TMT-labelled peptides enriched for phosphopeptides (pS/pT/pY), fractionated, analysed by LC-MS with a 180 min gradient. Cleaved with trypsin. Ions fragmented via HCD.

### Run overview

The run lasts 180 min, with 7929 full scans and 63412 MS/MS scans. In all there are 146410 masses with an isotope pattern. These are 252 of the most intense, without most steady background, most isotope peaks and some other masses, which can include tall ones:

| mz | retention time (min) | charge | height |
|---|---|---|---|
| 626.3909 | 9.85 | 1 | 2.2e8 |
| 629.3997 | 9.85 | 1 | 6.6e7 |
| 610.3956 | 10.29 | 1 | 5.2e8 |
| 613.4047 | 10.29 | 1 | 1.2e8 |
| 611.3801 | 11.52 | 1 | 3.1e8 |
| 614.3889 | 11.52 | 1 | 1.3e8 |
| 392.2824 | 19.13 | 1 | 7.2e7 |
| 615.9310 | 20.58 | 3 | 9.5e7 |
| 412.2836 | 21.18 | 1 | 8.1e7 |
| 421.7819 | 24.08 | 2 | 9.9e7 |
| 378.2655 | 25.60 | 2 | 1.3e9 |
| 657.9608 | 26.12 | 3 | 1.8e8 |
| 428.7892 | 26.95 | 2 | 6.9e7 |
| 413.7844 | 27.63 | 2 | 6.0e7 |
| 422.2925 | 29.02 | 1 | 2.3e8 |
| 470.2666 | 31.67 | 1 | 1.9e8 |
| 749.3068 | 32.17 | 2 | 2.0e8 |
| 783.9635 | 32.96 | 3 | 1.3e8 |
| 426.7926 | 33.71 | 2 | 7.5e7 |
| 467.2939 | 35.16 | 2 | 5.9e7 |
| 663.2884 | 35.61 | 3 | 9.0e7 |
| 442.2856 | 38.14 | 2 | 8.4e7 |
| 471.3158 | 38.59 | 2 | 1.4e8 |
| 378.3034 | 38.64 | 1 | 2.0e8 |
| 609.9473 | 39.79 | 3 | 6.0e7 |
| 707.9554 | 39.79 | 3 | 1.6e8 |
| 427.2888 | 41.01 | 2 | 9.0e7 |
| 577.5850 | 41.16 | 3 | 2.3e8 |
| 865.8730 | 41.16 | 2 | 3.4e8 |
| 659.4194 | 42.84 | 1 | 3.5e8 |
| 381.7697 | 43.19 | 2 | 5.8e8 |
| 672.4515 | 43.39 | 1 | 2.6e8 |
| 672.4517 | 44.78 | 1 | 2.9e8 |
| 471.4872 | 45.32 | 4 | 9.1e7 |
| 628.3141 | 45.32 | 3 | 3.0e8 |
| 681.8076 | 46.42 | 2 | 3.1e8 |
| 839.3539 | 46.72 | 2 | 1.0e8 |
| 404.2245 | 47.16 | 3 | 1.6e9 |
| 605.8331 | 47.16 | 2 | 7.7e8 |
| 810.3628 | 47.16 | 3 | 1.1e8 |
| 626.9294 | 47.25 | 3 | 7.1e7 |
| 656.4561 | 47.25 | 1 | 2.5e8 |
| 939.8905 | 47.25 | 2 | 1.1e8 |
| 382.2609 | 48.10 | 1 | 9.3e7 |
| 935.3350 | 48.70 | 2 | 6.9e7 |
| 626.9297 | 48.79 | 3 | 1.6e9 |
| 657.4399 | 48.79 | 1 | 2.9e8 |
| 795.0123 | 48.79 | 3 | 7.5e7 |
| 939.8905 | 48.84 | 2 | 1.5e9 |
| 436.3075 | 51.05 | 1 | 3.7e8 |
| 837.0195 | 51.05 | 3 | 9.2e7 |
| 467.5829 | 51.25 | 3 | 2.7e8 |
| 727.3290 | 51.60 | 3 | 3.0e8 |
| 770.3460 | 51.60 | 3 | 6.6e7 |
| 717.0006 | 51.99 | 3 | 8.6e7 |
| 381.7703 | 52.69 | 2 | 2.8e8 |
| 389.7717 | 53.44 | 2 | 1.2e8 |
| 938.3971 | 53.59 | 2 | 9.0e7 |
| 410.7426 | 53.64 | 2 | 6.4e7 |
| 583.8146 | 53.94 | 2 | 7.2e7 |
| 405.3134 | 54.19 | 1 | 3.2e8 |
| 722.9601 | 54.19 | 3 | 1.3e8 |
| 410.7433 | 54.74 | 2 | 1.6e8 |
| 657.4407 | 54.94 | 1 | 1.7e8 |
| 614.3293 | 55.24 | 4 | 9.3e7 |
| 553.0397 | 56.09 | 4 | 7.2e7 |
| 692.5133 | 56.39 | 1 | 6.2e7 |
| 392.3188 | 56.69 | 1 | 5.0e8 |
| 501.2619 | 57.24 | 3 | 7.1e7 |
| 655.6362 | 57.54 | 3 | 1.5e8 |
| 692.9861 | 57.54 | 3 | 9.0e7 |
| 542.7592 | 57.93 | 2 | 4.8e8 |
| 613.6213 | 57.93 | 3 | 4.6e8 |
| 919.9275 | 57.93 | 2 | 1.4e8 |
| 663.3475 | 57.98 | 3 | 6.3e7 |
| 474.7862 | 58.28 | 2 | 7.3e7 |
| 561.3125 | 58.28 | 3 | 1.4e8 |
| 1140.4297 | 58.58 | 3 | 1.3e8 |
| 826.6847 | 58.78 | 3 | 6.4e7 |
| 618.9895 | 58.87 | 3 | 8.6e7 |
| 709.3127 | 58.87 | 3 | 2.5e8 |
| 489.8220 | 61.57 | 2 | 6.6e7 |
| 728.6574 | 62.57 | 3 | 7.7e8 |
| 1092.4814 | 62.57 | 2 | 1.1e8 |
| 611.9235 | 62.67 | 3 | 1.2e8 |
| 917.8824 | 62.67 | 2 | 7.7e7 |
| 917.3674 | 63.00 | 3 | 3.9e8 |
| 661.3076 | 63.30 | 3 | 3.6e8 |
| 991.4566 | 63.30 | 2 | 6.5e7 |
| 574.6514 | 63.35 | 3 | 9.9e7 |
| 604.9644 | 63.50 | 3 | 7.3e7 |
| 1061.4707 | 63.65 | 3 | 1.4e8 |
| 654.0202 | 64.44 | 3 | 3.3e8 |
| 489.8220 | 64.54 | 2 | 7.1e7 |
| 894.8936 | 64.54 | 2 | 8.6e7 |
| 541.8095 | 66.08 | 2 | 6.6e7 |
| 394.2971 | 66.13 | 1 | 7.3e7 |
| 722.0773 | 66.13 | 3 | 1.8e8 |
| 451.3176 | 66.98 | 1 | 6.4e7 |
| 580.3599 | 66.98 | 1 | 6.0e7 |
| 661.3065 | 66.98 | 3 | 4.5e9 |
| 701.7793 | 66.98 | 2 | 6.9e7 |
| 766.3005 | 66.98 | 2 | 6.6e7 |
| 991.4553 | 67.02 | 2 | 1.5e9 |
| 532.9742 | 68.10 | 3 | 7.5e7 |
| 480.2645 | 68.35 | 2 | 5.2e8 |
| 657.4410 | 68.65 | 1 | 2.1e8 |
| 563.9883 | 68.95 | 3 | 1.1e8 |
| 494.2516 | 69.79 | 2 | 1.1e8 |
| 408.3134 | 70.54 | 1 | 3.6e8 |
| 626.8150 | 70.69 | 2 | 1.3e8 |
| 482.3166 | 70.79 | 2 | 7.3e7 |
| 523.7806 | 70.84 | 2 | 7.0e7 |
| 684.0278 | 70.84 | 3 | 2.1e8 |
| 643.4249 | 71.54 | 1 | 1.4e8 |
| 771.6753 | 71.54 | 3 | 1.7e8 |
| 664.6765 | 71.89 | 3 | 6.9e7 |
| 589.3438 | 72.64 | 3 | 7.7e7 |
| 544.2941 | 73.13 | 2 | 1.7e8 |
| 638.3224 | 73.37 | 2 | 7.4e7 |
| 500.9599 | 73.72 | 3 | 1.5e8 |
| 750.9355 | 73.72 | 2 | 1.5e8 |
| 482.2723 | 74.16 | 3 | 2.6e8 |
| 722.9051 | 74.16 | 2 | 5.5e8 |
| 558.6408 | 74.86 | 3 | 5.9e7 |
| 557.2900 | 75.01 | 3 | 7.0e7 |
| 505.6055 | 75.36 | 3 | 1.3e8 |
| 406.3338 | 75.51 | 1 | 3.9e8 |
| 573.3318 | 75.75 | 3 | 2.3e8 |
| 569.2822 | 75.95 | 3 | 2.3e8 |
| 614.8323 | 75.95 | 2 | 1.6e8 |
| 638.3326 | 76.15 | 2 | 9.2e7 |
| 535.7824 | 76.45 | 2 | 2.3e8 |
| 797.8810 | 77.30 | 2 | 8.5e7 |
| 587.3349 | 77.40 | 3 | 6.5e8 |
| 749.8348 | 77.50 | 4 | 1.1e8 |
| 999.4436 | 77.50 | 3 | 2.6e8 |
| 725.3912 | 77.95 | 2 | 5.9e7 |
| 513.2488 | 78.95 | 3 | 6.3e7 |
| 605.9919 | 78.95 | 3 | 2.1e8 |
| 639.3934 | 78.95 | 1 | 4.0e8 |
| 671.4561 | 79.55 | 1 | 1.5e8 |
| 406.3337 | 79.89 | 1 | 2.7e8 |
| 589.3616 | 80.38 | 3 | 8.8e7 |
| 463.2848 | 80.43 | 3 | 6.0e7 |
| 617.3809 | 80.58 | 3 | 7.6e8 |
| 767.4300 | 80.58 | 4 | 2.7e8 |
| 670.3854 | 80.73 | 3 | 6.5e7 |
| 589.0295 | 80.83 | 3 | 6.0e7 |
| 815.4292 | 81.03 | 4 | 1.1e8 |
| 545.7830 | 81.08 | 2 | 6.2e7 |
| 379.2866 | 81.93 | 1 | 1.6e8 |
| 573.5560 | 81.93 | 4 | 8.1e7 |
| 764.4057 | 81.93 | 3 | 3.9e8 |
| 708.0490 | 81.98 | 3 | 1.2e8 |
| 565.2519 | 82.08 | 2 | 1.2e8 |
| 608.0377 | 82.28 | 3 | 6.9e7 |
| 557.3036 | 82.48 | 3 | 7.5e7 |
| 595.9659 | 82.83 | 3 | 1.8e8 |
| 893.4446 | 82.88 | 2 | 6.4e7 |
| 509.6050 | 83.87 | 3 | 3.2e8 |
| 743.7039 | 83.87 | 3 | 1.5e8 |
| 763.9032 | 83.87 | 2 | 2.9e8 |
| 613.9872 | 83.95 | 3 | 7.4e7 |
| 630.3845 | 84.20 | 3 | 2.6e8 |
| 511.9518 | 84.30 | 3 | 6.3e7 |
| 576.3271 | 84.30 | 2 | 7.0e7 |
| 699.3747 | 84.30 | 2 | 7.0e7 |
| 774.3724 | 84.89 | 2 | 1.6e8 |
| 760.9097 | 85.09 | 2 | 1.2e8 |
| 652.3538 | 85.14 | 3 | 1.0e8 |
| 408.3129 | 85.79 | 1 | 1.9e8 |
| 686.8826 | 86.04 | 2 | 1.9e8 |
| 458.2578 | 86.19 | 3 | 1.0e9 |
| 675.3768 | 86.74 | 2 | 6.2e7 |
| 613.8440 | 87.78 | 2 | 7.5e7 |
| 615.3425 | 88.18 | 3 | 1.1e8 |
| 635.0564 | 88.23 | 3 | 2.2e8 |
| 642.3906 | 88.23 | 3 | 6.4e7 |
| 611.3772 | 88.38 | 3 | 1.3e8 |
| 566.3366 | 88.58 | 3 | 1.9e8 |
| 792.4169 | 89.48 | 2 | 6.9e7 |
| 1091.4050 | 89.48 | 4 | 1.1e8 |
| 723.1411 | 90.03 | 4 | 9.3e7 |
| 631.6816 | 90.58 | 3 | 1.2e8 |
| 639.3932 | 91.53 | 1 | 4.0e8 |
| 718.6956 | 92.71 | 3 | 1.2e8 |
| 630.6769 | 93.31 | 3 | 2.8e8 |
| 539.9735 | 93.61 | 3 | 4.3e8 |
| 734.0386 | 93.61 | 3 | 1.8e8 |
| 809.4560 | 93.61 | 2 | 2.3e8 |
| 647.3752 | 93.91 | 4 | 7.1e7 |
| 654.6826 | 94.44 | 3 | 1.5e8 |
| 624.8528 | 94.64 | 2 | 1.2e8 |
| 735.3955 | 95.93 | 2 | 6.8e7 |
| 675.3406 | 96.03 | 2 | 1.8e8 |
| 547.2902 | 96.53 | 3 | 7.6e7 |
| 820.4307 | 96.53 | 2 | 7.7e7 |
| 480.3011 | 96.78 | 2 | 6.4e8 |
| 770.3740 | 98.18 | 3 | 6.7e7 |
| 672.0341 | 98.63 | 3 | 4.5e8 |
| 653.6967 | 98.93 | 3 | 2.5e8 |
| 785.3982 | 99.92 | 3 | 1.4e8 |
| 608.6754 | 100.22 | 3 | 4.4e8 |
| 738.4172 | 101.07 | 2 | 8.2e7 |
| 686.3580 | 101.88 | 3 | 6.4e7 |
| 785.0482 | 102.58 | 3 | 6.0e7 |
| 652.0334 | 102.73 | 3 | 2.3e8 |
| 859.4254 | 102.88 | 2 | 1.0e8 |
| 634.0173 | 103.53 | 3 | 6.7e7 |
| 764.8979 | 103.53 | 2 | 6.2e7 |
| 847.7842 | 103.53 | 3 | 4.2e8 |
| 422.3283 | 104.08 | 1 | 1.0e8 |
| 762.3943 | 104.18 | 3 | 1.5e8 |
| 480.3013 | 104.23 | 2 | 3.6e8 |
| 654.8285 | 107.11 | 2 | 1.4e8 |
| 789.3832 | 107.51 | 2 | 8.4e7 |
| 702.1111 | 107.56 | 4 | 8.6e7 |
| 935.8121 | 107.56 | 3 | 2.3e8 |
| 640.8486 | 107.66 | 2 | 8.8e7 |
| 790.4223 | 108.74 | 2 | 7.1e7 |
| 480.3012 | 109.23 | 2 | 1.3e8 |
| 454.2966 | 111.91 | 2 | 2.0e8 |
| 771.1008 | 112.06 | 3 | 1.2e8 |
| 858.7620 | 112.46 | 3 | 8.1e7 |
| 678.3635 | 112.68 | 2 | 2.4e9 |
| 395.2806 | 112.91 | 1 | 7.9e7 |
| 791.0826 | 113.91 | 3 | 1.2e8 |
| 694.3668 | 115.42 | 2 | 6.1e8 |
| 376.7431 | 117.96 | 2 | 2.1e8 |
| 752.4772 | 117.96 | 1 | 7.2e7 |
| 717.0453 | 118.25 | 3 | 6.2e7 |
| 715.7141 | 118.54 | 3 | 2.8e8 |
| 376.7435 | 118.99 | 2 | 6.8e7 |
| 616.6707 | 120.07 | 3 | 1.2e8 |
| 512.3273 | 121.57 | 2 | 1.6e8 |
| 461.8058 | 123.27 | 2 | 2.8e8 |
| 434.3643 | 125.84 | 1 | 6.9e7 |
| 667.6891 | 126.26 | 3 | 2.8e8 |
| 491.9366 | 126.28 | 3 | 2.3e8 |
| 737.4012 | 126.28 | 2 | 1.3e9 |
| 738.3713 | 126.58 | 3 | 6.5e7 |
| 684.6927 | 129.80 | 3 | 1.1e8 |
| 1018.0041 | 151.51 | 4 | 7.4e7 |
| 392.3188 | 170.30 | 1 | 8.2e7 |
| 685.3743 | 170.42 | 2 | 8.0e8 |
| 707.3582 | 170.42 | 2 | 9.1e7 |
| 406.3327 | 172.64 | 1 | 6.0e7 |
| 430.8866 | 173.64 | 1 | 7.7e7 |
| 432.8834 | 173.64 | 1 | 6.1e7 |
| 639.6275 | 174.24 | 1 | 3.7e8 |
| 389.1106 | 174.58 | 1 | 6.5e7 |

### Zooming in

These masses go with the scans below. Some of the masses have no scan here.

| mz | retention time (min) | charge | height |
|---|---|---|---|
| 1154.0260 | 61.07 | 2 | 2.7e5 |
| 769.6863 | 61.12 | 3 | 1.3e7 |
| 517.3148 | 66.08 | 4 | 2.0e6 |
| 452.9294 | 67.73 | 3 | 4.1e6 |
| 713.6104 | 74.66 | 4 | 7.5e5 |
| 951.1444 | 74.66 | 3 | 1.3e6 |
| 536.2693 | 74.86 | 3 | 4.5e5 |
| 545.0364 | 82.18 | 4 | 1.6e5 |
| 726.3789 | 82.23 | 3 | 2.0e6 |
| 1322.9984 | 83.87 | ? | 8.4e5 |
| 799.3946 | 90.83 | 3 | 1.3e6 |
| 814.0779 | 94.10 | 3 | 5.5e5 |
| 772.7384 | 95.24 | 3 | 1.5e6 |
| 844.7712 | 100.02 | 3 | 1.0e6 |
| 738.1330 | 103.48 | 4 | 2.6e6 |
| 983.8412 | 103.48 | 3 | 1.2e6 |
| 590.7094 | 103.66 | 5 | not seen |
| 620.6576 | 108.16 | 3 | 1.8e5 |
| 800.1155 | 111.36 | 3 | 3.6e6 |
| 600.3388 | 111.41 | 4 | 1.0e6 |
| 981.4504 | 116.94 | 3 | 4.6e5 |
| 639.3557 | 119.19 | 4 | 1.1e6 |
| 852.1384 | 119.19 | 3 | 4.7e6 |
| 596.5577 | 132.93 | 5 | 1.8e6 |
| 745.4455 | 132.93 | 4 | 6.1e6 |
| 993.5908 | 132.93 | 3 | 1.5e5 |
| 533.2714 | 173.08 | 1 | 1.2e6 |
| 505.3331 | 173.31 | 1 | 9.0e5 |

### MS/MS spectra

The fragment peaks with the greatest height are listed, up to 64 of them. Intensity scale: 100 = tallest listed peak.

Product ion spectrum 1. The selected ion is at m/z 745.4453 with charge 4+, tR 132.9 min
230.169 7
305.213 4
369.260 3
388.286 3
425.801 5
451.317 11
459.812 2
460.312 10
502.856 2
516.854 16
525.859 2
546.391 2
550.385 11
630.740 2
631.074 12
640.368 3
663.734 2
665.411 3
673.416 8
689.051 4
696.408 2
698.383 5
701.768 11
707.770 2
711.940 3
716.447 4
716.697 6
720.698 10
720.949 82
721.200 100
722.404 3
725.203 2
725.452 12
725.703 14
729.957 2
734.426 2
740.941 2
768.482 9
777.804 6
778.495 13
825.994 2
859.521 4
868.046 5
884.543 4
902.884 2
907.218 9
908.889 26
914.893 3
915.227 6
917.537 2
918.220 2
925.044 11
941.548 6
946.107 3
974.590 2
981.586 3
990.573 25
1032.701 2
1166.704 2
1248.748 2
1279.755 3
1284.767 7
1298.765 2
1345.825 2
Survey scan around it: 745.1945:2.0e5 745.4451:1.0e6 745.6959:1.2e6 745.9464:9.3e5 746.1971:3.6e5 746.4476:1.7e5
Hits:
1. [TMTpro]-K[TMTpro]LS[Phospho]LPTDLK[TMTpro]PDLDVK[TMTpro] (99%)
Fragment assignments: whole tag 305.213, b1++ 369.260, b2++ 425.801, y1 451.317, b3-H3PO4++ 460.312, b4-H3PO4++ 516.854, internal LK[TMTpro] 546.391, y2 550.385, b9+++ 663.734, y3 665.411, b7-H3PO4++ 673.416, y7++ 711.940, parent-H3PO4++++ 720.949, parent-H3PO4++++ isotope 721.200, b7++ 722.404, b8-H3PO4++ 729.957, b11+++ 734.426, parent-H2O++++ 740.941, y8++ 768.482, y4 778.495, y9++ 825.994, internal PTDLK[TMTpro] 859.521, y11++ 925.044, b9-H3PO4++ 946.107, y12++ 981.586, y6 990.573, b4-H3PO4 1032.701, b7-H3PO4 1345.825

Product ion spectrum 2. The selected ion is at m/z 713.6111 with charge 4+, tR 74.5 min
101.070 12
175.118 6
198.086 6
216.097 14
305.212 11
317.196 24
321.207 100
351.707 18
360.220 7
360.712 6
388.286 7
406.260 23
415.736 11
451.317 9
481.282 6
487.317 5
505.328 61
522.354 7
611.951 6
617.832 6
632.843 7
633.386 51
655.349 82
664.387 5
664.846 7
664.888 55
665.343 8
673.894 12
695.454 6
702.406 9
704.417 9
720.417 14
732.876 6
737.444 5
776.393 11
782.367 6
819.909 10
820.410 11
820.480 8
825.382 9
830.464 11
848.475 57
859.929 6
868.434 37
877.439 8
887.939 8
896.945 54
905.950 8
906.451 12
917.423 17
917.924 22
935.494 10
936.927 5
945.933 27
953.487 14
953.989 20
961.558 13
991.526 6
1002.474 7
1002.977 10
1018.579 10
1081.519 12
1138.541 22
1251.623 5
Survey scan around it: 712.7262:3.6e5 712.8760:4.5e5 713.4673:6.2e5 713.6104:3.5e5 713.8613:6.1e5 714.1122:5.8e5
Hits:
1. [TMTpro]-TVQSQIGPSSTESRPLGS[Phospho]PPNATR (85%)
2. [TMTpro]-TVQSQIGPSSTES[Phospho]RPLGSPPNATR (5%)
The peaks do not settle the modification site.
Fragment assignments under the best match: Q immonium 101.070, y1 175.118, internal QS-H2O 198.086, internal QS 216.097, whole tag 305.212, b1 406.260, b2-H2O 487.317, b2 505.328, y17+++ 611.951, y12-H3PO4++ 617.832, b3 633.386, y6 655.349, b4-H2O 702.406, b4 720.417, y14-H3PO4++ 732.876, y15-H3PO4++ 776.393, y16-H3PO4++ 819.909, y16-H3PO4++ isotope 820.410, a5 820.480, y15++ 825.382, b5-H2O 830.464, b5 848.475, y17-H3PO4++ 868.434, y18-H3PO4++ 896.945, y17++ 917.423, y17++ isotope 917.924, y18-H2O++ 936.927, y18++ 945.933, y19-H3PO4++ 953.487, y19-H3PO4++ isotope 953.989, b6 961.558, y10-H3PO4 991.526, y19++ 1002.474, y19++ isotope 1002.977, b7 1018.579

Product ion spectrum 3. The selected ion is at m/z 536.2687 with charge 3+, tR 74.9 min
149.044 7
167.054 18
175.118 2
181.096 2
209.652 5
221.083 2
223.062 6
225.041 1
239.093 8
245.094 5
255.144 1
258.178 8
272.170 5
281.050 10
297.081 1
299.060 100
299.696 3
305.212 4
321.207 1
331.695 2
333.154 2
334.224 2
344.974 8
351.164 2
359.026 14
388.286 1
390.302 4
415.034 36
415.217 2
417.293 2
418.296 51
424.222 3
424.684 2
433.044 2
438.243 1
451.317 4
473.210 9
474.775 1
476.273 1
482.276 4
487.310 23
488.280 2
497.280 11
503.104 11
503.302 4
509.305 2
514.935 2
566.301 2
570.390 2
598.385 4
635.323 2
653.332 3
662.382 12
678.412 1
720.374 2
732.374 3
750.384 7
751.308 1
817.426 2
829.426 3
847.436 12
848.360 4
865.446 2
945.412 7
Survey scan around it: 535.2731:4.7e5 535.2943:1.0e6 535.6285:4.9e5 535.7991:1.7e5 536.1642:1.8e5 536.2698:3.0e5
Hits:
1. [TMTpro]-IPM[Oxidation]PPSS[Phospho]PQPR (90%)
2. [TMTpro]-IPM[Oxidation]PPS[Phospho]SPQPR (10%)
The peaks do not settle the modification site.
Fragment assignments under the best match: y1 175.118, y2-NH3 255.144, y2 272.170, whole tag 305.212, a1 390.302, b1 418.296, y8-H3PO4++ 424.222, y7++ 424.684, y8++ 473.210, y4 497.280, parent-CH4SO+++ 514.935, y5-H3PO4 566.301, b3-CH4SO 598.385, y6-H3PO4 653.332, b3 662.382, y7-H3PO4 750.384, y6 751.308, y8-H3PO4 847.436, y7 848.360, y8 945.412

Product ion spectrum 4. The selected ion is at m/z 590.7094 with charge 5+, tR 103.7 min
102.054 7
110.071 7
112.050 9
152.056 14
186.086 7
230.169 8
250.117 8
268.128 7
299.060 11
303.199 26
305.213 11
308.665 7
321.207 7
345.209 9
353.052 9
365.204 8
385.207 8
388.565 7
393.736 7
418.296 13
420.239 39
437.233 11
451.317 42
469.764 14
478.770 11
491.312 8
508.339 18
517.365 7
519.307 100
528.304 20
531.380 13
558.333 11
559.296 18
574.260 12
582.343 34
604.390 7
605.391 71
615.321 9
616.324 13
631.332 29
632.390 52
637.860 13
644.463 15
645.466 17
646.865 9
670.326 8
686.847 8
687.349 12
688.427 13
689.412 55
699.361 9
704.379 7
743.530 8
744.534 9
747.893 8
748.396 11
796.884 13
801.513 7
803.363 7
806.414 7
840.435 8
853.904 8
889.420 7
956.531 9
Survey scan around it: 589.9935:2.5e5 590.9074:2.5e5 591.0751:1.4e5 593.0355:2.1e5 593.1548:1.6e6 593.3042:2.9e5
Hits:
1. [TMTpro]-DVLGPSTVVANSDEPQHLT[Phospho]PGK[TMTpro] (99%)
Fragment assignments: E immonium 102.054, H immonium 110.071, internal AN 186.086, y3++ 303.199, whole tag 305.213, internal PSTV 385.207, b1 420.239, y1 451.317, a2 491.312, y2 508.339, b2 519.307, y8-H3PO4++ 582.343, a3 604.390, y3 605.391, y8++ 631.332, b3 632.390, y9-H3PO4++ 646.865, y9-H2O++ 686.847, y9-H2O++ isotope 687.349, y4-H3PO4 688.427, b4 689.412, y10-H3PO4++ 704.379, y11-H3PO4++ 747.893, y11-H3PO4++ isotope 748.396, y11++ 796.884, y5-H3PO4 801.513, y13-H3PO4++ 840.435, y12++ 853.904, y13++ 889.420, b7-H2O 956.531

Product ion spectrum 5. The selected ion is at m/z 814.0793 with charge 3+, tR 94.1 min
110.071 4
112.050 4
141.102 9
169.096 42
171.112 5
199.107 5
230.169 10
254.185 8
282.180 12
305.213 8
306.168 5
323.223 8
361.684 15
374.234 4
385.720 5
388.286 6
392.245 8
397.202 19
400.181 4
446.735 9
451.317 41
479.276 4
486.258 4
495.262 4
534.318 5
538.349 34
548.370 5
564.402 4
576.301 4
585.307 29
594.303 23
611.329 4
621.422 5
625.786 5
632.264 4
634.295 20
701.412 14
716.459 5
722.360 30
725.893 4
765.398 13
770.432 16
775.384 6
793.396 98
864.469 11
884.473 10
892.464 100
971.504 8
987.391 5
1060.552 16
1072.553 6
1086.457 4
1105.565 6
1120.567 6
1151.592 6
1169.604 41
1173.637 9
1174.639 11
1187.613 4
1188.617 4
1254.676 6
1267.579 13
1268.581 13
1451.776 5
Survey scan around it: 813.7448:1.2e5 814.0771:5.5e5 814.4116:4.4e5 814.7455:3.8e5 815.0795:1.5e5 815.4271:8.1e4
Hits:
1. [TMTpro]-SSDQAVPAIPTSNS[Phospho]YSK[TMTpro] (98%)
Fragment assignments: internal PA-CO 141.102, internal PA 169.096, internal AV 171.112, internal PT 199.107, internal PAI 282.180, whole tag 305.213, y4-H3PO4++ 385.720, b1 392.245, internal PTSN 400.181, y1 451.317, b2 479.276, y6-H3PO4++ 486.258, y2 538.349, y8-H3PO4++ 585.307, b3 594.303, y8-NH3++ 625.786, y8++ 634.295, y3 701.412, b4 722.360, y11-H3PO4++ 725.893, a5 765.398, y4-H3PO4 770.432, b5-H2O 775.384, b5 793.396, a6 864.469, y5-H3PO4 884.473, b6 892.464, b7-H2O 971.504, b8 1060.552, y7-H3PO4 1072.553, y8-H3PO4 1169.604, b9 1173.637, b9 isotope 1174.639, y8 1267.579, y8 isotope 1268.581

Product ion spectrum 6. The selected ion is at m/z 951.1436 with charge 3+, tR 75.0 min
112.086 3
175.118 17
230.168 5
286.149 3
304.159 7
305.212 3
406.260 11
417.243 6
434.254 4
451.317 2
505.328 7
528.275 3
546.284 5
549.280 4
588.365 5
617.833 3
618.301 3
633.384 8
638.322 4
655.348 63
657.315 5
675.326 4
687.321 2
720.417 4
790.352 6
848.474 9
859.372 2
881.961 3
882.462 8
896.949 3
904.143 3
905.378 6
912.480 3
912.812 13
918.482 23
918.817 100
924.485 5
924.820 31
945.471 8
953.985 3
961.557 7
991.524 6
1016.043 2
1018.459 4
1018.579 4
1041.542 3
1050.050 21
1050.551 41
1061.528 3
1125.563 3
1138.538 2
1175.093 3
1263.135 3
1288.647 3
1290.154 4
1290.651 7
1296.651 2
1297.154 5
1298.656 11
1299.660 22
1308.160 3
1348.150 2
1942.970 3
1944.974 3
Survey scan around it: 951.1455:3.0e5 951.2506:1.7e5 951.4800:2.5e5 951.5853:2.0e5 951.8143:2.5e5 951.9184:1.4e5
The same neutral mass as scan 2, in a different charge state and at about the same time. Recurring here: scan 2's b2, b3, b4, b5, b6, b7, y1 and y6.
Hits:
1. [TMTpro]-TVQSQIGPSSTESRPLGS[Phospho]PPNATR (90%)
Fragment assignments: R-NH3 immonium 112.086, y1 175.118, whole tag 305.212, b1 406.260, b2 505.328, y12-H3PO4++ 617.833, b3 633.384, y6-NH3 638.322, y6 655.348, b4 720.417, b5 848.474, b14++ 881.961, y18-H3PO4++ 896.949, parent-H3PO4+++ 918.482, parent-NH3+++ 945.471, b6 961.557, y10-H3PO4 991.524, b7 1018.579, b18-H3PO4++ 1050.050, b18-H3PO4++ isotope 1050.551, b23-H3PO4++ 1290.154, b23-H3PO4++ isotope 1290.651

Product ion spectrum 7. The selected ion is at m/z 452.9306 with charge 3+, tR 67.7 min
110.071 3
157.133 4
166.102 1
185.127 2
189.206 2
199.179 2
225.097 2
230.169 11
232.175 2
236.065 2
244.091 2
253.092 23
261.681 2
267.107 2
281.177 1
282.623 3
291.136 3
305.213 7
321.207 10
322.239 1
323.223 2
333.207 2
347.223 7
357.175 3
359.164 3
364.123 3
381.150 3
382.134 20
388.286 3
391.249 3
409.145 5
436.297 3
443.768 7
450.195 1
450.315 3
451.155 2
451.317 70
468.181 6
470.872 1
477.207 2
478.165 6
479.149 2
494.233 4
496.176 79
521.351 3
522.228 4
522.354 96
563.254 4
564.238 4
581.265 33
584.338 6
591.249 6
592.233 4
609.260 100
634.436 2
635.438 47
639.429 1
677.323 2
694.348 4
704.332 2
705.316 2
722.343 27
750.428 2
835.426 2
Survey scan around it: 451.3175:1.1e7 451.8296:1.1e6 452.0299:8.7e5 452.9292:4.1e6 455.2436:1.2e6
Hits:
1. DHENIIIAK[TMTpro] (99%)
Fragment assignments: H immonium 110.071, internal IA-CO 157.133, internal IA 185.127, a2 225.097, internal EN 244.091, b2 253.092, y2++ 261.681, internal HE 267.107, whole tag 305.213, internal ENI 357.175, b3-H2O 364.123, internal HEN 381.150, b3 382.134, y1 451.317, a4 468.181, b4-H2O 478.165, b4-NH3 479.149, internal HENI 494.233, b4 496.176, y2 522.354, a5 581.265, b5-H2O 591.249, b5-NH3 592.233, b5 609.260, y3 635.438, a6 694.348, b6-H2O 704.332, b6-NH3 705.316, b6 722.343, b7 835.426

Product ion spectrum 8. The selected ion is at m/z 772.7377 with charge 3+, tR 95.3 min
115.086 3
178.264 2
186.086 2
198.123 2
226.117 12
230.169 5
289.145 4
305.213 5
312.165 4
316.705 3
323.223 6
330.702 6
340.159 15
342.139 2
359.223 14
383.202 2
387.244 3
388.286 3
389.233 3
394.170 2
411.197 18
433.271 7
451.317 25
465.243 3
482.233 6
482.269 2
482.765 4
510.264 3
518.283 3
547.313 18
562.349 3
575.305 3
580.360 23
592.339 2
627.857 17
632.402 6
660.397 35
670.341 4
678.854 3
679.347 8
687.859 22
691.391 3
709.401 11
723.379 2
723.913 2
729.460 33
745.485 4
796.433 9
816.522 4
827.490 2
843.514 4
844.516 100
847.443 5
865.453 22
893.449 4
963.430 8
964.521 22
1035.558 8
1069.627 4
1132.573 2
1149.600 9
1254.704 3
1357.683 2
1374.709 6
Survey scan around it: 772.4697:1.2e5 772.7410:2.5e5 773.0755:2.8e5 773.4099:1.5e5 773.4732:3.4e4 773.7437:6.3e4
Hits:
1. [TMTpro]-QNLLAPQNAVS[Phospho]SEEK[TMTpro] (95%)
Fragment assignments: internal NA 186.086, internal PQ-CO 198.123, internal PQ 226.117, whole tag 305.213, internal PQN 340.159, internal APQN 411.197, b1 433.271, y1 451.317, y6-H3PO4++ 482.765, internal PQNAV 510.264, y7-H3PO4++ 518.283, b2 547.313, y2-H2O 562.349, y8-H3PO4++ 575.305, y2 580.360, a3 632.402, b3 660.397, y10-H3PO4++ 687.859, y3-H2O 691.391, y3 709.401, y11-H3PO4++ 723.379, y4 796.433, a5 816.522, b5-NH3 827.490, b5 844.516, y5-H3PO4 865.453, y5 963.430, y6-H3PO4 964.521, y7-H3PO4 1035.558, b7 1069.627, y8-H3PO4 1149.600, b9 1254.704, y10-H3PO4 1374.709

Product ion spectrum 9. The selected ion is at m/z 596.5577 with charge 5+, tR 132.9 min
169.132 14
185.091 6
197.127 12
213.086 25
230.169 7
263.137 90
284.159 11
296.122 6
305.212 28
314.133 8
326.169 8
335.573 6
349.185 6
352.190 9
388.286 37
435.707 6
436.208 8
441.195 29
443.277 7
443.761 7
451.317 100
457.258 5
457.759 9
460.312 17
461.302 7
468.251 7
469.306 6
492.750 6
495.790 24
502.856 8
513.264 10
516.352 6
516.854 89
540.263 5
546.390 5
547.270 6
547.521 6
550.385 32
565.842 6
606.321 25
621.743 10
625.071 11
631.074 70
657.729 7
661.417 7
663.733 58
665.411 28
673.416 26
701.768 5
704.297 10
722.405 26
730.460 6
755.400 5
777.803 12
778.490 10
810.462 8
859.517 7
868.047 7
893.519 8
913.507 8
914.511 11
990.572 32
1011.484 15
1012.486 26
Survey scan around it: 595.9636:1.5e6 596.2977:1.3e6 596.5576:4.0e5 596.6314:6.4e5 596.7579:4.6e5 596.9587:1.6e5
The same neutral mass as scan 1, in a different charge state and at about the same time. Shared peaks include scan 1's b7++, b9+++, y1, y2, y3, y4 and y6.
Hits:
1. [TMTpro]-K[TMTpro]LS[Phospho]LPTDLK[TMTpro]PDLDVK[TMTpro] (98%)
Fragment assignments: internal PD-CO 185.091, internal PD 213.086, internal PTD-H2O 296.122, whole tag 305.212, internal PTD 314.133, internal PDL 326.169, internal PDLD 441.195, y1 451.317, b3-H3PO4++ 460.312, y6++ 495.790, b4-H3PO4++ 516.854, internal PDLDV 540.263, internal LK[TMTpro] 546.390, y2 550.385, b4++ 565.842, internal DLK[TMTpro] 661.417, b9+++ 663.733, y3 665.411, b7-H3PO4++ 673.416, b7++ 722.405, y4 778.490, b13+++ 810.462, internal PTDLK[TMTpro] 859.517, y5 893.519, y6 990.572

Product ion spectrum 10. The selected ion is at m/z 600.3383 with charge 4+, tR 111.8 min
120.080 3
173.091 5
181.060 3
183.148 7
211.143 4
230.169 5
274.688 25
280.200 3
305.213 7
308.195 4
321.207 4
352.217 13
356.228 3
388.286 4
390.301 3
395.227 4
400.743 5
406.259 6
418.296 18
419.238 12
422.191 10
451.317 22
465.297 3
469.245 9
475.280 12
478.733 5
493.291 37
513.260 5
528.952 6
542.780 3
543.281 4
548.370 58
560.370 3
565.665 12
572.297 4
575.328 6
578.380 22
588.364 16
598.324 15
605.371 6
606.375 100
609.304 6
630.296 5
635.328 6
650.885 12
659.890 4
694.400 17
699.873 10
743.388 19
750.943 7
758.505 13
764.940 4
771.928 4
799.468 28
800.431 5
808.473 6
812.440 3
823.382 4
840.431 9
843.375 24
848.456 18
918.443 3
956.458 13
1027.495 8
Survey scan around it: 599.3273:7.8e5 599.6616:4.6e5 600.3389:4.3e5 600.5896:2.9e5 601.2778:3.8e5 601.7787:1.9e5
Hits:
1. [TMTpro]-TSLPPISPGRYS[Phospho]PIPK[TMTpro] (90%)
2. [TMTpro]-TSLPPIS[Phospho]PGRYSPIPK[TMTpro] (5%)
The peaks do not settle the modification site.
Fragment assignments under the best match: internal LP-CO 183.148, internal LP 211.143, y2++ 274.688, whole tag 305.213, internal LPP 308.195, internal SLPP 395.227, b1 406.259, y1 451.317, a2 465.297, b2-H2O 475.280, b2 493.291, y2 548.370, a3 578.380, b3-H2O 588.364, y13+++ 598.324, b3 606.375, y9-H3PO4++ 650.885, y10-H3PO4++ 694.400, y9++ 699.873, y10++ 743.388, y11-H3PO4++ 750.943, y4 758.505, b12-H3PO4++ 771.928, y12-H3PO4++ 799.468, y12++ 848.456

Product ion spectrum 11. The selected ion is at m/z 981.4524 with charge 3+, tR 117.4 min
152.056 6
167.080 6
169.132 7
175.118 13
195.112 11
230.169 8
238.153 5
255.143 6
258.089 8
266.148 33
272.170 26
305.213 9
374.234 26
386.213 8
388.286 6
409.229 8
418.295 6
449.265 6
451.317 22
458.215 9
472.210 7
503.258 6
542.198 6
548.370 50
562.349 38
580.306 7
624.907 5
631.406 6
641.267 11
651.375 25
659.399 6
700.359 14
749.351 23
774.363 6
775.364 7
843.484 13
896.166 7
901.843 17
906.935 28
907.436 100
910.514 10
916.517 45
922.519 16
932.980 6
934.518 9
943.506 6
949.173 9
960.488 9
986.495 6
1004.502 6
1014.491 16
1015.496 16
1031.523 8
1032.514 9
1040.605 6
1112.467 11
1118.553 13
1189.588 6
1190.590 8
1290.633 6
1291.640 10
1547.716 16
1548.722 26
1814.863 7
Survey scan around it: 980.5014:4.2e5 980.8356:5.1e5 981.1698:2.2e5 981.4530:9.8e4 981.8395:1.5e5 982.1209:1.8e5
Hits:
1. [TMTpro]-S[Phospho]PPT[Phospho]PSVPPAPC[Carbamidomethyl]TASATC[Carbamidomethyl]SLLNPR (95%)
Fragment assignments: y1 175.118, y2-NH3 255.143, internal PPA 266.148, y2 272.170, whole tag 305.213, y3 386.213, b1 472.210, b4-H3PO4 749.351, y14++ 774.363, y17++ 906.935, y8 960.488, y9-NH3 1014.491, y9-NH3 isotope 1015.496, y9 1031.523, b7-H2O 1112.467, y10 1118.553, y11 1189.588, y11 isotope 1190.590, y12 1290.633, y14 1547.716, y14 isotope 1548.722

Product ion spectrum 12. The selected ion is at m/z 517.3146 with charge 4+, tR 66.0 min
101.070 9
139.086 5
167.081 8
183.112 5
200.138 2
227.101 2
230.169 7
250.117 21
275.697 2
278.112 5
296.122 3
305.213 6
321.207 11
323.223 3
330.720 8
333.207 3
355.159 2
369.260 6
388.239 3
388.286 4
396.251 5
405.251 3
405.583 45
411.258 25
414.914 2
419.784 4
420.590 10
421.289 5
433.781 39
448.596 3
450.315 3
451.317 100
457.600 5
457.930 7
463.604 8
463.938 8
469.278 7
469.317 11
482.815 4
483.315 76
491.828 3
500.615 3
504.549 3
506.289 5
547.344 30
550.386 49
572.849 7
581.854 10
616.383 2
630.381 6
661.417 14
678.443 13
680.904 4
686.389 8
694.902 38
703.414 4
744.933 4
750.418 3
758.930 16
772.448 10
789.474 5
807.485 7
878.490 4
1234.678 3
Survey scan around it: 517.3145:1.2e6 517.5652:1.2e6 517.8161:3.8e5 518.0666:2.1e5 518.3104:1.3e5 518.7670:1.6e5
Hits:
1. [TMTpro]-K[TMTpro]EVQS[Dehydrated]PEQVK[TMTpro] (90%)
Fragment assignments: Q immonium 101.070, internal S[Dehydrated]P-CO 139.086, internal S[Dehydrated]P 167.081, internal PE 227.101, y2++ 275.697, internal S[Dehydrated]PE-H2O 278.112, internal S[Dehydrated]PE 296.122, whole tag 305.213, internal PEQ 355.159, b1++ 369.260, b2++ 433.781, y1 451.317, b3++ 483.315, b4++ 547.344, y2 550.386, b5-H2O++ 572.849, b5++ 581.854, b6++ 630.381, y3-NH3 661.417, y3 678.443, b7-NH3++ 686.389, b7++ 694.902, b8-NH3++ 750.418, b8++ 758.930, y4-H2O 789.474, y4 807.485

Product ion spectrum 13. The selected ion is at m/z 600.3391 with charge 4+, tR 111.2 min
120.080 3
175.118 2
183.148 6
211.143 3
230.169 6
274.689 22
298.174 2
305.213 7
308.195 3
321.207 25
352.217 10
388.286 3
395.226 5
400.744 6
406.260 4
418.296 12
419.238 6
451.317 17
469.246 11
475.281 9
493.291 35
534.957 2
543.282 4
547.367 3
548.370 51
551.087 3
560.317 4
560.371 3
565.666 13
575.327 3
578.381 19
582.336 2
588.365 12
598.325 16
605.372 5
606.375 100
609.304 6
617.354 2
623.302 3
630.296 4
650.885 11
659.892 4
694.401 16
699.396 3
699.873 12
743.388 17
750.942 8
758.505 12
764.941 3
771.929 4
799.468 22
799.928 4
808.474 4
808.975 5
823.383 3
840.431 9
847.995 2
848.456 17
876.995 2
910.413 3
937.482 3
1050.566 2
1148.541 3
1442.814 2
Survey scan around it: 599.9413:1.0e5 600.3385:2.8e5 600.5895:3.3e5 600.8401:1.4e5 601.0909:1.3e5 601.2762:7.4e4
Same precursor as scan 10. The peaks in common include scan 10's y1, y2, y2++, y4, y9++, y10++, y12++ and y13+++.
Hits:
1. [TMTpro]-TSLPPISPGRYS[Phospho]PIPK[TMTpro] (95%)
Fragment assignments: internal LP-CO 183.148, internal LP 211.143, y2++ 274.689, internal SLP 298.174, whole tag 305.213, internal LPP 308.195, internal SLPP 395.226, b1 406.260, y1 451.317, b2-H2O 475.281, b2 493.291, y2 548.370, a3 578.381, b3-H2O 588.365, y13+++ 598.325, b3 606.375, y9-H3PO4++ 650.885, y10-H3PO4++ 694.401, y9++ 699.873, y10++ 743.388, y11-H3PO4++ 750.942, y4 758.505, b12-H3PO4++ 771.929, y12-H3PO4++ 799.468, y11++ 799.928, y13-H3PO4++ 847.995, y12++ 848.456, b14-H3PO4++ 876.995

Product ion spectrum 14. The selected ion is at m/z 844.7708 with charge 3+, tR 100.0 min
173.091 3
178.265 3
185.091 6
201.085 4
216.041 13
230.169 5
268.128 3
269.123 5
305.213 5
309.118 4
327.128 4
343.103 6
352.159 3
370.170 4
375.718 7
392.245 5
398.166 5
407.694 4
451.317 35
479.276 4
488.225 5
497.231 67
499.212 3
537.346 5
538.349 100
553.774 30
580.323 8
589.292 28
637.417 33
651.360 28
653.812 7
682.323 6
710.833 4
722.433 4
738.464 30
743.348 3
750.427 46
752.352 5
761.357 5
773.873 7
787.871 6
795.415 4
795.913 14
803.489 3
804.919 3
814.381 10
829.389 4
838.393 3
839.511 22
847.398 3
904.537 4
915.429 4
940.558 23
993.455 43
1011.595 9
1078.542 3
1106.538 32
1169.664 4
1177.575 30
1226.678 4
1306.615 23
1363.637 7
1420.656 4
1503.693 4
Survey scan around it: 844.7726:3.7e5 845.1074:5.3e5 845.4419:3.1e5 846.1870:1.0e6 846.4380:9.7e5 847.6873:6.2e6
Hits:
1. [TMTpro]-SSTAVY[Phospho]LAEGGTATTTVSK[TMTpro] (99%)
Fragment assignments: internal TA 173.091, internal AE 201.085, Y(ph) immonium 216.041, whole tag 305.213, internal VY[Phospho] 343.103, b1 392.245, y1 451.317, b2 479.276, y2 538.349, b3 580.323, y3 637.417, b4 651.360, a5 722.433, y4 738.464, b5 750.427, y5 839.511, y6 940.558, b6 993.455, y7 1011.595, a7 1078.542, b7 1106.538, y9 1169.664, b8 1177.575, y10 1226.678, b9 1306.615, b10 1363.637, b11 1420.656, b12-H2O 1503.693

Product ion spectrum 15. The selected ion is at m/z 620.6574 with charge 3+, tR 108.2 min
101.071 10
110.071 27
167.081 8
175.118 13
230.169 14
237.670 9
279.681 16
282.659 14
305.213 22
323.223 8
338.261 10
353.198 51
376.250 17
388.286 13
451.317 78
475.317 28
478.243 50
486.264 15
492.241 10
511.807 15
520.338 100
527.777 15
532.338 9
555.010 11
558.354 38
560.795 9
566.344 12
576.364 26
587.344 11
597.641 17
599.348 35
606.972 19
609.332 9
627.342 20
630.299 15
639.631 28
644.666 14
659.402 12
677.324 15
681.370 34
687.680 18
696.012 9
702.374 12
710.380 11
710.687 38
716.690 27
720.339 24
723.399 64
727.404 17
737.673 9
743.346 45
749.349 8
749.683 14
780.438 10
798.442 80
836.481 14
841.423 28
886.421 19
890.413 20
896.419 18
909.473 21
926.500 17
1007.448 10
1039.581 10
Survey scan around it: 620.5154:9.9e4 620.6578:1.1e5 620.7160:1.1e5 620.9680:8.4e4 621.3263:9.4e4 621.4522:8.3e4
Hits:
1. [TMTpro]-AVTM[Oxidation]LQAQLS[Phospho]LER (95%)
Fragment assignments: Q immonium 101.071, y1 175.118, whole tag 305.213, b1 376.250, b2 475.317, y4-H3PO4 486.264, b3-H2O 558.354, b3 576.364, y5-H3PO4 599.348, b4-CH4SO 659.402, b4 723.399, y6-H3PO4 727.404, y7-H3PO4 798.442, b5 836.481, y7 896.419, y8-H3PO4 926.500, y8-NH3 1007.448, y9-H3PO4 1039.581

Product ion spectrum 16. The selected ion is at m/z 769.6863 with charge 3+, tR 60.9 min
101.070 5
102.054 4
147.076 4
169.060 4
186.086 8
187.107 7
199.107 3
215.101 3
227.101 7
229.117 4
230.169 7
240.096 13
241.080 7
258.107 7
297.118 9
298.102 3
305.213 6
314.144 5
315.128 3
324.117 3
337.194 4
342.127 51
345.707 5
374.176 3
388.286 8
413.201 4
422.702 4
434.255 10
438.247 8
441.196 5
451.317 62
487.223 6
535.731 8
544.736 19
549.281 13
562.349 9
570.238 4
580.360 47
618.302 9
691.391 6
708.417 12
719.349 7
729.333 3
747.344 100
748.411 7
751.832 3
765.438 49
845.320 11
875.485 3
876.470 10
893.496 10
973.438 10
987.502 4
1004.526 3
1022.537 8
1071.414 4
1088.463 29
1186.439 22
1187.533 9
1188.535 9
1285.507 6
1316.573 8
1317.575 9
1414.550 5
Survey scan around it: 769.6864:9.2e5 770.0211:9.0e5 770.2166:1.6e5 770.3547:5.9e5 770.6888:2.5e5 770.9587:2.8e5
Hits:
1. [TMTpro]-EDS[Phospho]EPEDVEQGQEK[TMTpro] (99%)
Fragment assignments: Q immonium 101.070, E immonium 102.054, internal QG 186.086, internal DV-CO 187.107, internal EP-CO 199.107, internal DV 215.101, internal EP 227.101, internal VE 229.117, internal EQ-H2O 240.096, internal EQ 258.107, internal EQG-H2O 297.118, whole tag 305.213, internal QGQ 314.144, internal EQG 315.128, internal PED-H2O 324.117, internal PED 342.127, y3-H2O++ 345.707, b1 434.255, y5-H2O++ 438.247, internal PEDV 441.196, y1 451.317, b2 549.281, y2-H2O 562.349, internal PEDVE 570.238, y2 580.360, b3-H3PO4 618.302, y3-NH3 691.391, y3 708.417, b4-H3PO4 747.344, y4-NH3 748.411, y4 765.438, b4 845.320, y5-H2O 875.485, y5-NH3 876.470, y5 893.496, b6-H3PO4 973.438, y6-H2O 1004.526, y6 1022.537, b6 1071.414, b7-H3PO4 1088.463, b7 1186.439, b8-H3PO4 1187.533, b8-H3PO4 isotope 1188.535, b8 1285.507, b9-H3PO4 1316.573, b9-H3PO4 isotope 1317.575, b9 1414.550

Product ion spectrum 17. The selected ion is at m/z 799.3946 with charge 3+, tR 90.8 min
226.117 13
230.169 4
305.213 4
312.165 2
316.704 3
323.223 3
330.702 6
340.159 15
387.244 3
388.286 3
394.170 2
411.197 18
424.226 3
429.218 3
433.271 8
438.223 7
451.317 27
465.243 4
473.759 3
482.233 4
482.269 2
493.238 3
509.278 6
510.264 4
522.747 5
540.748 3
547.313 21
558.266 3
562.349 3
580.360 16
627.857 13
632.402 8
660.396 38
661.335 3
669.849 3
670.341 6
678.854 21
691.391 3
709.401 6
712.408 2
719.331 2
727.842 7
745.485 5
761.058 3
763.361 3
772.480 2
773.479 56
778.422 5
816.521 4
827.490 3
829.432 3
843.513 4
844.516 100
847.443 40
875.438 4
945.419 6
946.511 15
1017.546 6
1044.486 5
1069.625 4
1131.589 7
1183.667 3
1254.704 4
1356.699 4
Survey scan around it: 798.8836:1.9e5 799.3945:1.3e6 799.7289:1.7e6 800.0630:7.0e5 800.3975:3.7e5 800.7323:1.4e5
Compared with scan 8, the neutral mass is about 79.97 Da heavier. Recurring here: that scan's b2, b3, b5, b7, b9, y1, y2 and y3.
Hits:
1. [TMTpro]-QNLLAPQNAVS[Phospho]S[Phospho]EEK[TMTpro] (99%)
Fragment assignments: internal PQ 226.117, whole tag 305.213, internal PQN 340.159, internal APQN 411.197, b1 433.271, y1 451.317, internal PQNAV 510.264, y6-H3PO4++ 522.747, b2 547.313, y7-H3PO4++ 558.266, y2-H2O 562.349, y2 580.360, a3 632.402, b3 660.396, y3-H2O 691.391, y3 709.401, y10-H3PO4++ 727.842, a4 745.485, y11-H3PO4++ 763.361, b4 773.479, y4-H3PO4 778.422, a5 816.521, b5-NH3 827.490, b5 844.516, y5-H3PO4 945.419, y6-H3PO4 1044.486, b7 1069.625, b8 1183.667, b9 1254.704

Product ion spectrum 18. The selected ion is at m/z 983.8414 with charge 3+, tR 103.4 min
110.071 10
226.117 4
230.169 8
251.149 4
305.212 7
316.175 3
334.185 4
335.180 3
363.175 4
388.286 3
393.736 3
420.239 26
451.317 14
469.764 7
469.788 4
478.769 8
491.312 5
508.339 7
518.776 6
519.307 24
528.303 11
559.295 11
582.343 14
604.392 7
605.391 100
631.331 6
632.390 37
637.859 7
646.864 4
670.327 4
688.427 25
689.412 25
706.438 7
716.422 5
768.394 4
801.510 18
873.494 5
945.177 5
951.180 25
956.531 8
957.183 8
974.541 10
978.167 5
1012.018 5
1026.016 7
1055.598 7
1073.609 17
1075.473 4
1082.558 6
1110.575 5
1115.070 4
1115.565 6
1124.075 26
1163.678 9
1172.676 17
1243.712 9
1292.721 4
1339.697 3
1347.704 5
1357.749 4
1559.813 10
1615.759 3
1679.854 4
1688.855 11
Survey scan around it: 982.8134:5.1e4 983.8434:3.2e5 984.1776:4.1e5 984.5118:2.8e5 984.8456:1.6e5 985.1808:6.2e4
Same neutral mass as scan 4, in a different charge state and at about the same time. Shared peaks include that scan's b1, b2, b3, b4, y1, y2, y3 and y8++.
Hits:
1. [TMTpro]-DVLGPSTVVANSDEPQHLT[Phospho]PGK[TMTpro] (99%)
Fragment assignments: H immonium 110.071, internal PQ 226.117, internal HL 251.149, whole tag 305.212, internal PQH 363.175, b1 420.239, y1 451.317, y6-H3PO4++ 469.788, a2 491.312, y2 508.339, y6++ 518.776, b2 519.307, y8-H3PO4++ 582.343, a3 604.392, y3 605.391, y8++ 631.331, b3 632.390, y9-H3PO4++ 646.864, y4-H3PO4 688.427, b4 689.412, y4-H2O 768.394, y5-H3PO4 801.510, b6 873.494, parent-H3PO4+++ 951.180, b7-H2O 956.531, b7 974.541, parent-NH3+++ 978.167, b17++ 1026.016, b8-H2O 1055.598, b8 1073.609, b18++ 1082.558, y19-H3PO4++ 1110.575, b19-H3PO4++ 1124.075, y8-H3PO4 1163.678, b9 1172.676, b10 1243.712, y9-H3PO4 1292.721, b11 1357.749, b13 1559.813, y13-H3PO4 1679.854, b14 1688.855

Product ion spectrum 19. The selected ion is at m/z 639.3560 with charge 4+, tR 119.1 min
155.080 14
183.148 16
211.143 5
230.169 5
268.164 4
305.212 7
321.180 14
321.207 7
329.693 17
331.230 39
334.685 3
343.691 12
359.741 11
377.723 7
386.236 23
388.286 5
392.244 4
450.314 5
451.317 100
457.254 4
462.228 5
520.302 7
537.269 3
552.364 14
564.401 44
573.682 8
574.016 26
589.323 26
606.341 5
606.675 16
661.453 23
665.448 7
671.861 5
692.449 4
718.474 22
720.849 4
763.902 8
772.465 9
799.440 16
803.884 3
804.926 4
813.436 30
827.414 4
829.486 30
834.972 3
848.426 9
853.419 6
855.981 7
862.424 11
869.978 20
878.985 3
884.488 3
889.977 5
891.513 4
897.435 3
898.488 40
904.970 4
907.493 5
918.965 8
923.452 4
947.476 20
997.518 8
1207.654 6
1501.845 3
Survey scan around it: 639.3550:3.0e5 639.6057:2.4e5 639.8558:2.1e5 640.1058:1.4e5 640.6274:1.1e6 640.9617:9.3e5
Hits:
1. [TMTpro]-SQS[Phospho]PINC[Carbamidomethyl]IRPSVLGPLK[TMTpro] (99%)
Fragment assignments: internal GP 155.080, internal PI-CO 183.148, internal PI 211.143, internal LGP 268.164, whole tag 305.212, y3++ 331.230, y4++ 359.741, b1 392.244, y1 451.317, b2 520.302, y2 564.401, b3-H3PO4 589.323, y3 661.453, b9-H3PO4++ 671.861, y10++ 692.449, y4 718.474, b9++ 720.849, b11-H3PO4++ 763.902, y11++ 772.465, b11-H2O++ 803.884, b12-H3PO4++ 813.436, y12++ 829.486, b12-H2O++ 853.419, b12++ 862.424, b13-H3PO4++ 869.978, b5 897.435, b14-H3PO4++ 898.488, b13++ 918.965, b14++ 947.476

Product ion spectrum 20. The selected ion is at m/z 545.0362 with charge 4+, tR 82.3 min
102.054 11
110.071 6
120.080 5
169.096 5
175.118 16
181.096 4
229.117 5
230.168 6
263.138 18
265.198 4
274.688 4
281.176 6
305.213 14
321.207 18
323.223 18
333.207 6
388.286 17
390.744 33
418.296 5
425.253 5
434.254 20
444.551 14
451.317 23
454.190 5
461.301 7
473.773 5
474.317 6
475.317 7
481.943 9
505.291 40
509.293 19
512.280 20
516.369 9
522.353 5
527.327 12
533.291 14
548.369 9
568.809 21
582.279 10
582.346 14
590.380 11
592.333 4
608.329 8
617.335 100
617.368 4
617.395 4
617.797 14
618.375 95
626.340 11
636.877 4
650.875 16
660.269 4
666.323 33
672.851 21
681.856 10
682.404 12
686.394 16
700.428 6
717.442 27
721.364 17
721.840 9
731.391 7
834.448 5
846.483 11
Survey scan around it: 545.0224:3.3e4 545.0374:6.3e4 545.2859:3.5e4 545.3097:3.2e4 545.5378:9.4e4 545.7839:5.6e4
Hits:
1. [TMTpro]-EALVEPASES[Phospho]PRPALAR (98%)
Fragment assignments: E immonium 102.054, internal PA 169.096, y1 175.118, internal VE 229.117, whole tag 305.213, y7++ 390.744, y8-H3PO4++ 425.253, b1 434.254, y12+++ 444.551, b2 505.291, y5 527.327, y10-H3PO4++ 533.291, y11-H3PO4++ 568.809, y10++ 582.279, a3 590.380, y12-H3PO4++ 617.335, y11++ 617.797, b3 618.375, y12++ 666.323, y13-H3PO4++ 681.856, b4 717.442, y13-H2O++ 721.840, y14-H3PO4++ 731.391, b5 846.483

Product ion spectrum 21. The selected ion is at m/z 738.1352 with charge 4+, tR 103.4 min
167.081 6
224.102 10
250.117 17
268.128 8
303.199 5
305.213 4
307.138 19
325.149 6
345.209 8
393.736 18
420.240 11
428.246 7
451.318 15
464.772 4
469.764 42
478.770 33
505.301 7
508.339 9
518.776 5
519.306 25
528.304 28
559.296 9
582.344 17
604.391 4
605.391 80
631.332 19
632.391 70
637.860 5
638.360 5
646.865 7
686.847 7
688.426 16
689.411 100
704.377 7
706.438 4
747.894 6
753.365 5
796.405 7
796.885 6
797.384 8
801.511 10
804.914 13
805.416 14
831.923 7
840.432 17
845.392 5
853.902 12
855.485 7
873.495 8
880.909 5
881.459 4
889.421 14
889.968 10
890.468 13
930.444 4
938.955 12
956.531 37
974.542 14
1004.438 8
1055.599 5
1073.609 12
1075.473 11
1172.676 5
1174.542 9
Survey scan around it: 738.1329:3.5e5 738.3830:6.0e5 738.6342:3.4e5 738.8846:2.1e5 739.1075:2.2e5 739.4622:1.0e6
Same neutral mass as scan 4, at another charge and at about the same time. Shared peaks include that scan's y1, y2, y3, y3++, y8++, y11++, y12++ and y13++.
Hits:
1. [TMTpro]-DVLGPSTVVANSDEPQHLT[Phospho]PGK[TMTpro] (98%)
Fragment assignments: y3++ 303.199, whole tag 305.213, b1 420.240, y1 451.318, y2 508.339, y6++ 518.776, b2 519.306, y8-H3PO4++ 582.344, a3 604.391, y3 605.391, y8++ 631.332, b3 632.391, y9-H3PO4++ 646.865, y9-H2O++ 686.847, y4-H3PO4 688.426, b4 689.411, y10-H3PO4++ 704.377, y11-H3PO4++ 747.894, y10++ 753.365, y11++ 796.885, y11++ isotope 797.384, y5-H3PO4 801.511, y12-H3PO4++ 804.914, y12-H3PO4++ isotope 805.416, y13-H3PO4++ 840.432, y12-NH3++ 845.392, y12++ 853.902, b6-H2O 855.485, b6 873.495, y13-NH3++ 880.909, y13++ 889.421, y14-H3PO4++ 889.968, y14-H3PO4++ isotope 890.468, y14-NH3++ 930.444, y14++ 938.955, b7-H2O 956.531, b7 974.542, b8-H2O 1055.599, b8 1073.609, b9 1172.676

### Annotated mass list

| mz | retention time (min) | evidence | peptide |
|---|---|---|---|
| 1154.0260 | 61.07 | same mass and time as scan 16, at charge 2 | [TMTpro]-EDS[Phospho]EPEDVEQGQEK[TMTpro] |
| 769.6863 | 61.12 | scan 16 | [TMTpro]-EDS[Phospho]EPEDVEQGQEK[TMTpro] |
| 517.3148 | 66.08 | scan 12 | [TMTpro]-K[TMTpro]EVQS[Dehydrated]PEQVK[TMTpro] |
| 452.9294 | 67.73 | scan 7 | DHENIIIAK[TMTpro] |
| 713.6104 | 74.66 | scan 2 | [TMTpro]-TVQSQIGPSSTESRPLGS[Phospho]PPNATR (site uncertain) |
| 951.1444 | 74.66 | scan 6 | [TMTpro]-TVQSQIGPSSTESRPLGS[Phospho]PPNATR |
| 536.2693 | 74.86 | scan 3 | [TMTpro]-IPM[Oxidation]PPSS[Phospho]PQPR (site uncertain) |
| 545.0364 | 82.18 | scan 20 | [TMTpro]-EALVEPASES[Phospho]PRPALAR |
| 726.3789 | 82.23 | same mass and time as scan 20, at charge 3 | [TMTpro]-EALVEPASES[Phospho]PRPALAR |
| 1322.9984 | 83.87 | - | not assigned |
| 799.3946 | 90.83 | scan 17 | [TMTpro]-QNLLAPQNAVS[Phospho]S[Phospho]EEK[TMTpro] |
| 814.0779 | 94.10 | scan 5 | [TMTpro]-SSDQAVPAIPTSNS[Phospho]YSK[TMTpro] |
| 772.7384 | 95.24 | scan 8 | [TMTpro]-QNLLAPQNAVS[Phospho]SEEK[TMTpro] |
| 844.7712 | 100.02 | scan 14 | [TMTpro]-SSTAVY[Phospho]LAEGGTATTTVSK[TMTpro] |
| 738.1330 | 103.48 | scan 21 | [TMTpro]-DVLGPSTVVANSDEPQHLT[Phospho]PGK[TMTpro] |
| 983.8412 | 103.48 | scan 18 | [TMTpro]-DVLGPSTVVANSDEPQHLT[Phospho]PGK[TMTpro] |
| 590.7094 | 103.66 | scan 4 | [TMTpro]-DVLGPSTVVANSDEPQHLT[Phospho]PGK[TMTpro] |
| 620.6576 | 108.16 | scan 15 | [TMTpro]-AVTM[Oxidation]LQAQLS[Phospho]LER |
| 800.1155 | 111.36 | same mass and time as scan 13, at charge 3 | [TMTpro]-TSLPPISPGRYS[Phospho]PIPK[TMTpro] |
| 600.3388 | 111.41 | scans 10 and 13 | [TMTpro]-TSLPPISPGRYS[Phospho]PIPK[TMTpro] |
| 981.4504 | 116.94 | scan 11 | [TMTpro]-S[Phospho]PPT[Phospho]PSVPPAPC[Carbamidomethyl]TASATC[Carbamidomethyl]SLLNPR |
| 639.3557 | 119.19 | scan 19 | [TMTpro]-SQS[Phospho]PINC[Carbamidomethyl]IRPSVLGPLK[TMTpro] |
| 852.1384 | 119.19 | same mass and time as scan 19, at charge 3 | [TMTpro]-SQS[Phospho]PINC[Carbamidomethyl]IRPSVLGPLK[TMTpro] |
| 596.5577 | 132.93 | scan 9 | [TMTpro]-K[TMTpro]LS[Phospho]LPTDLK[TMTpro]PDLDVK[TMTpro] |
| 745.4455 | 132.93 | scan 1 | [TMTpro]-K[TMTpro]LS[Phospho]LPTDLK[TMTpro]PDLDVK[TMTpro] |
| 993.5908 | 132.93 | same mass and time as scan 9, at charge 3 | [TMTpro]-K[TMTpro]LS[Phospho]LPTDLK[TMTpro]PDLDVK[TMTpro] |
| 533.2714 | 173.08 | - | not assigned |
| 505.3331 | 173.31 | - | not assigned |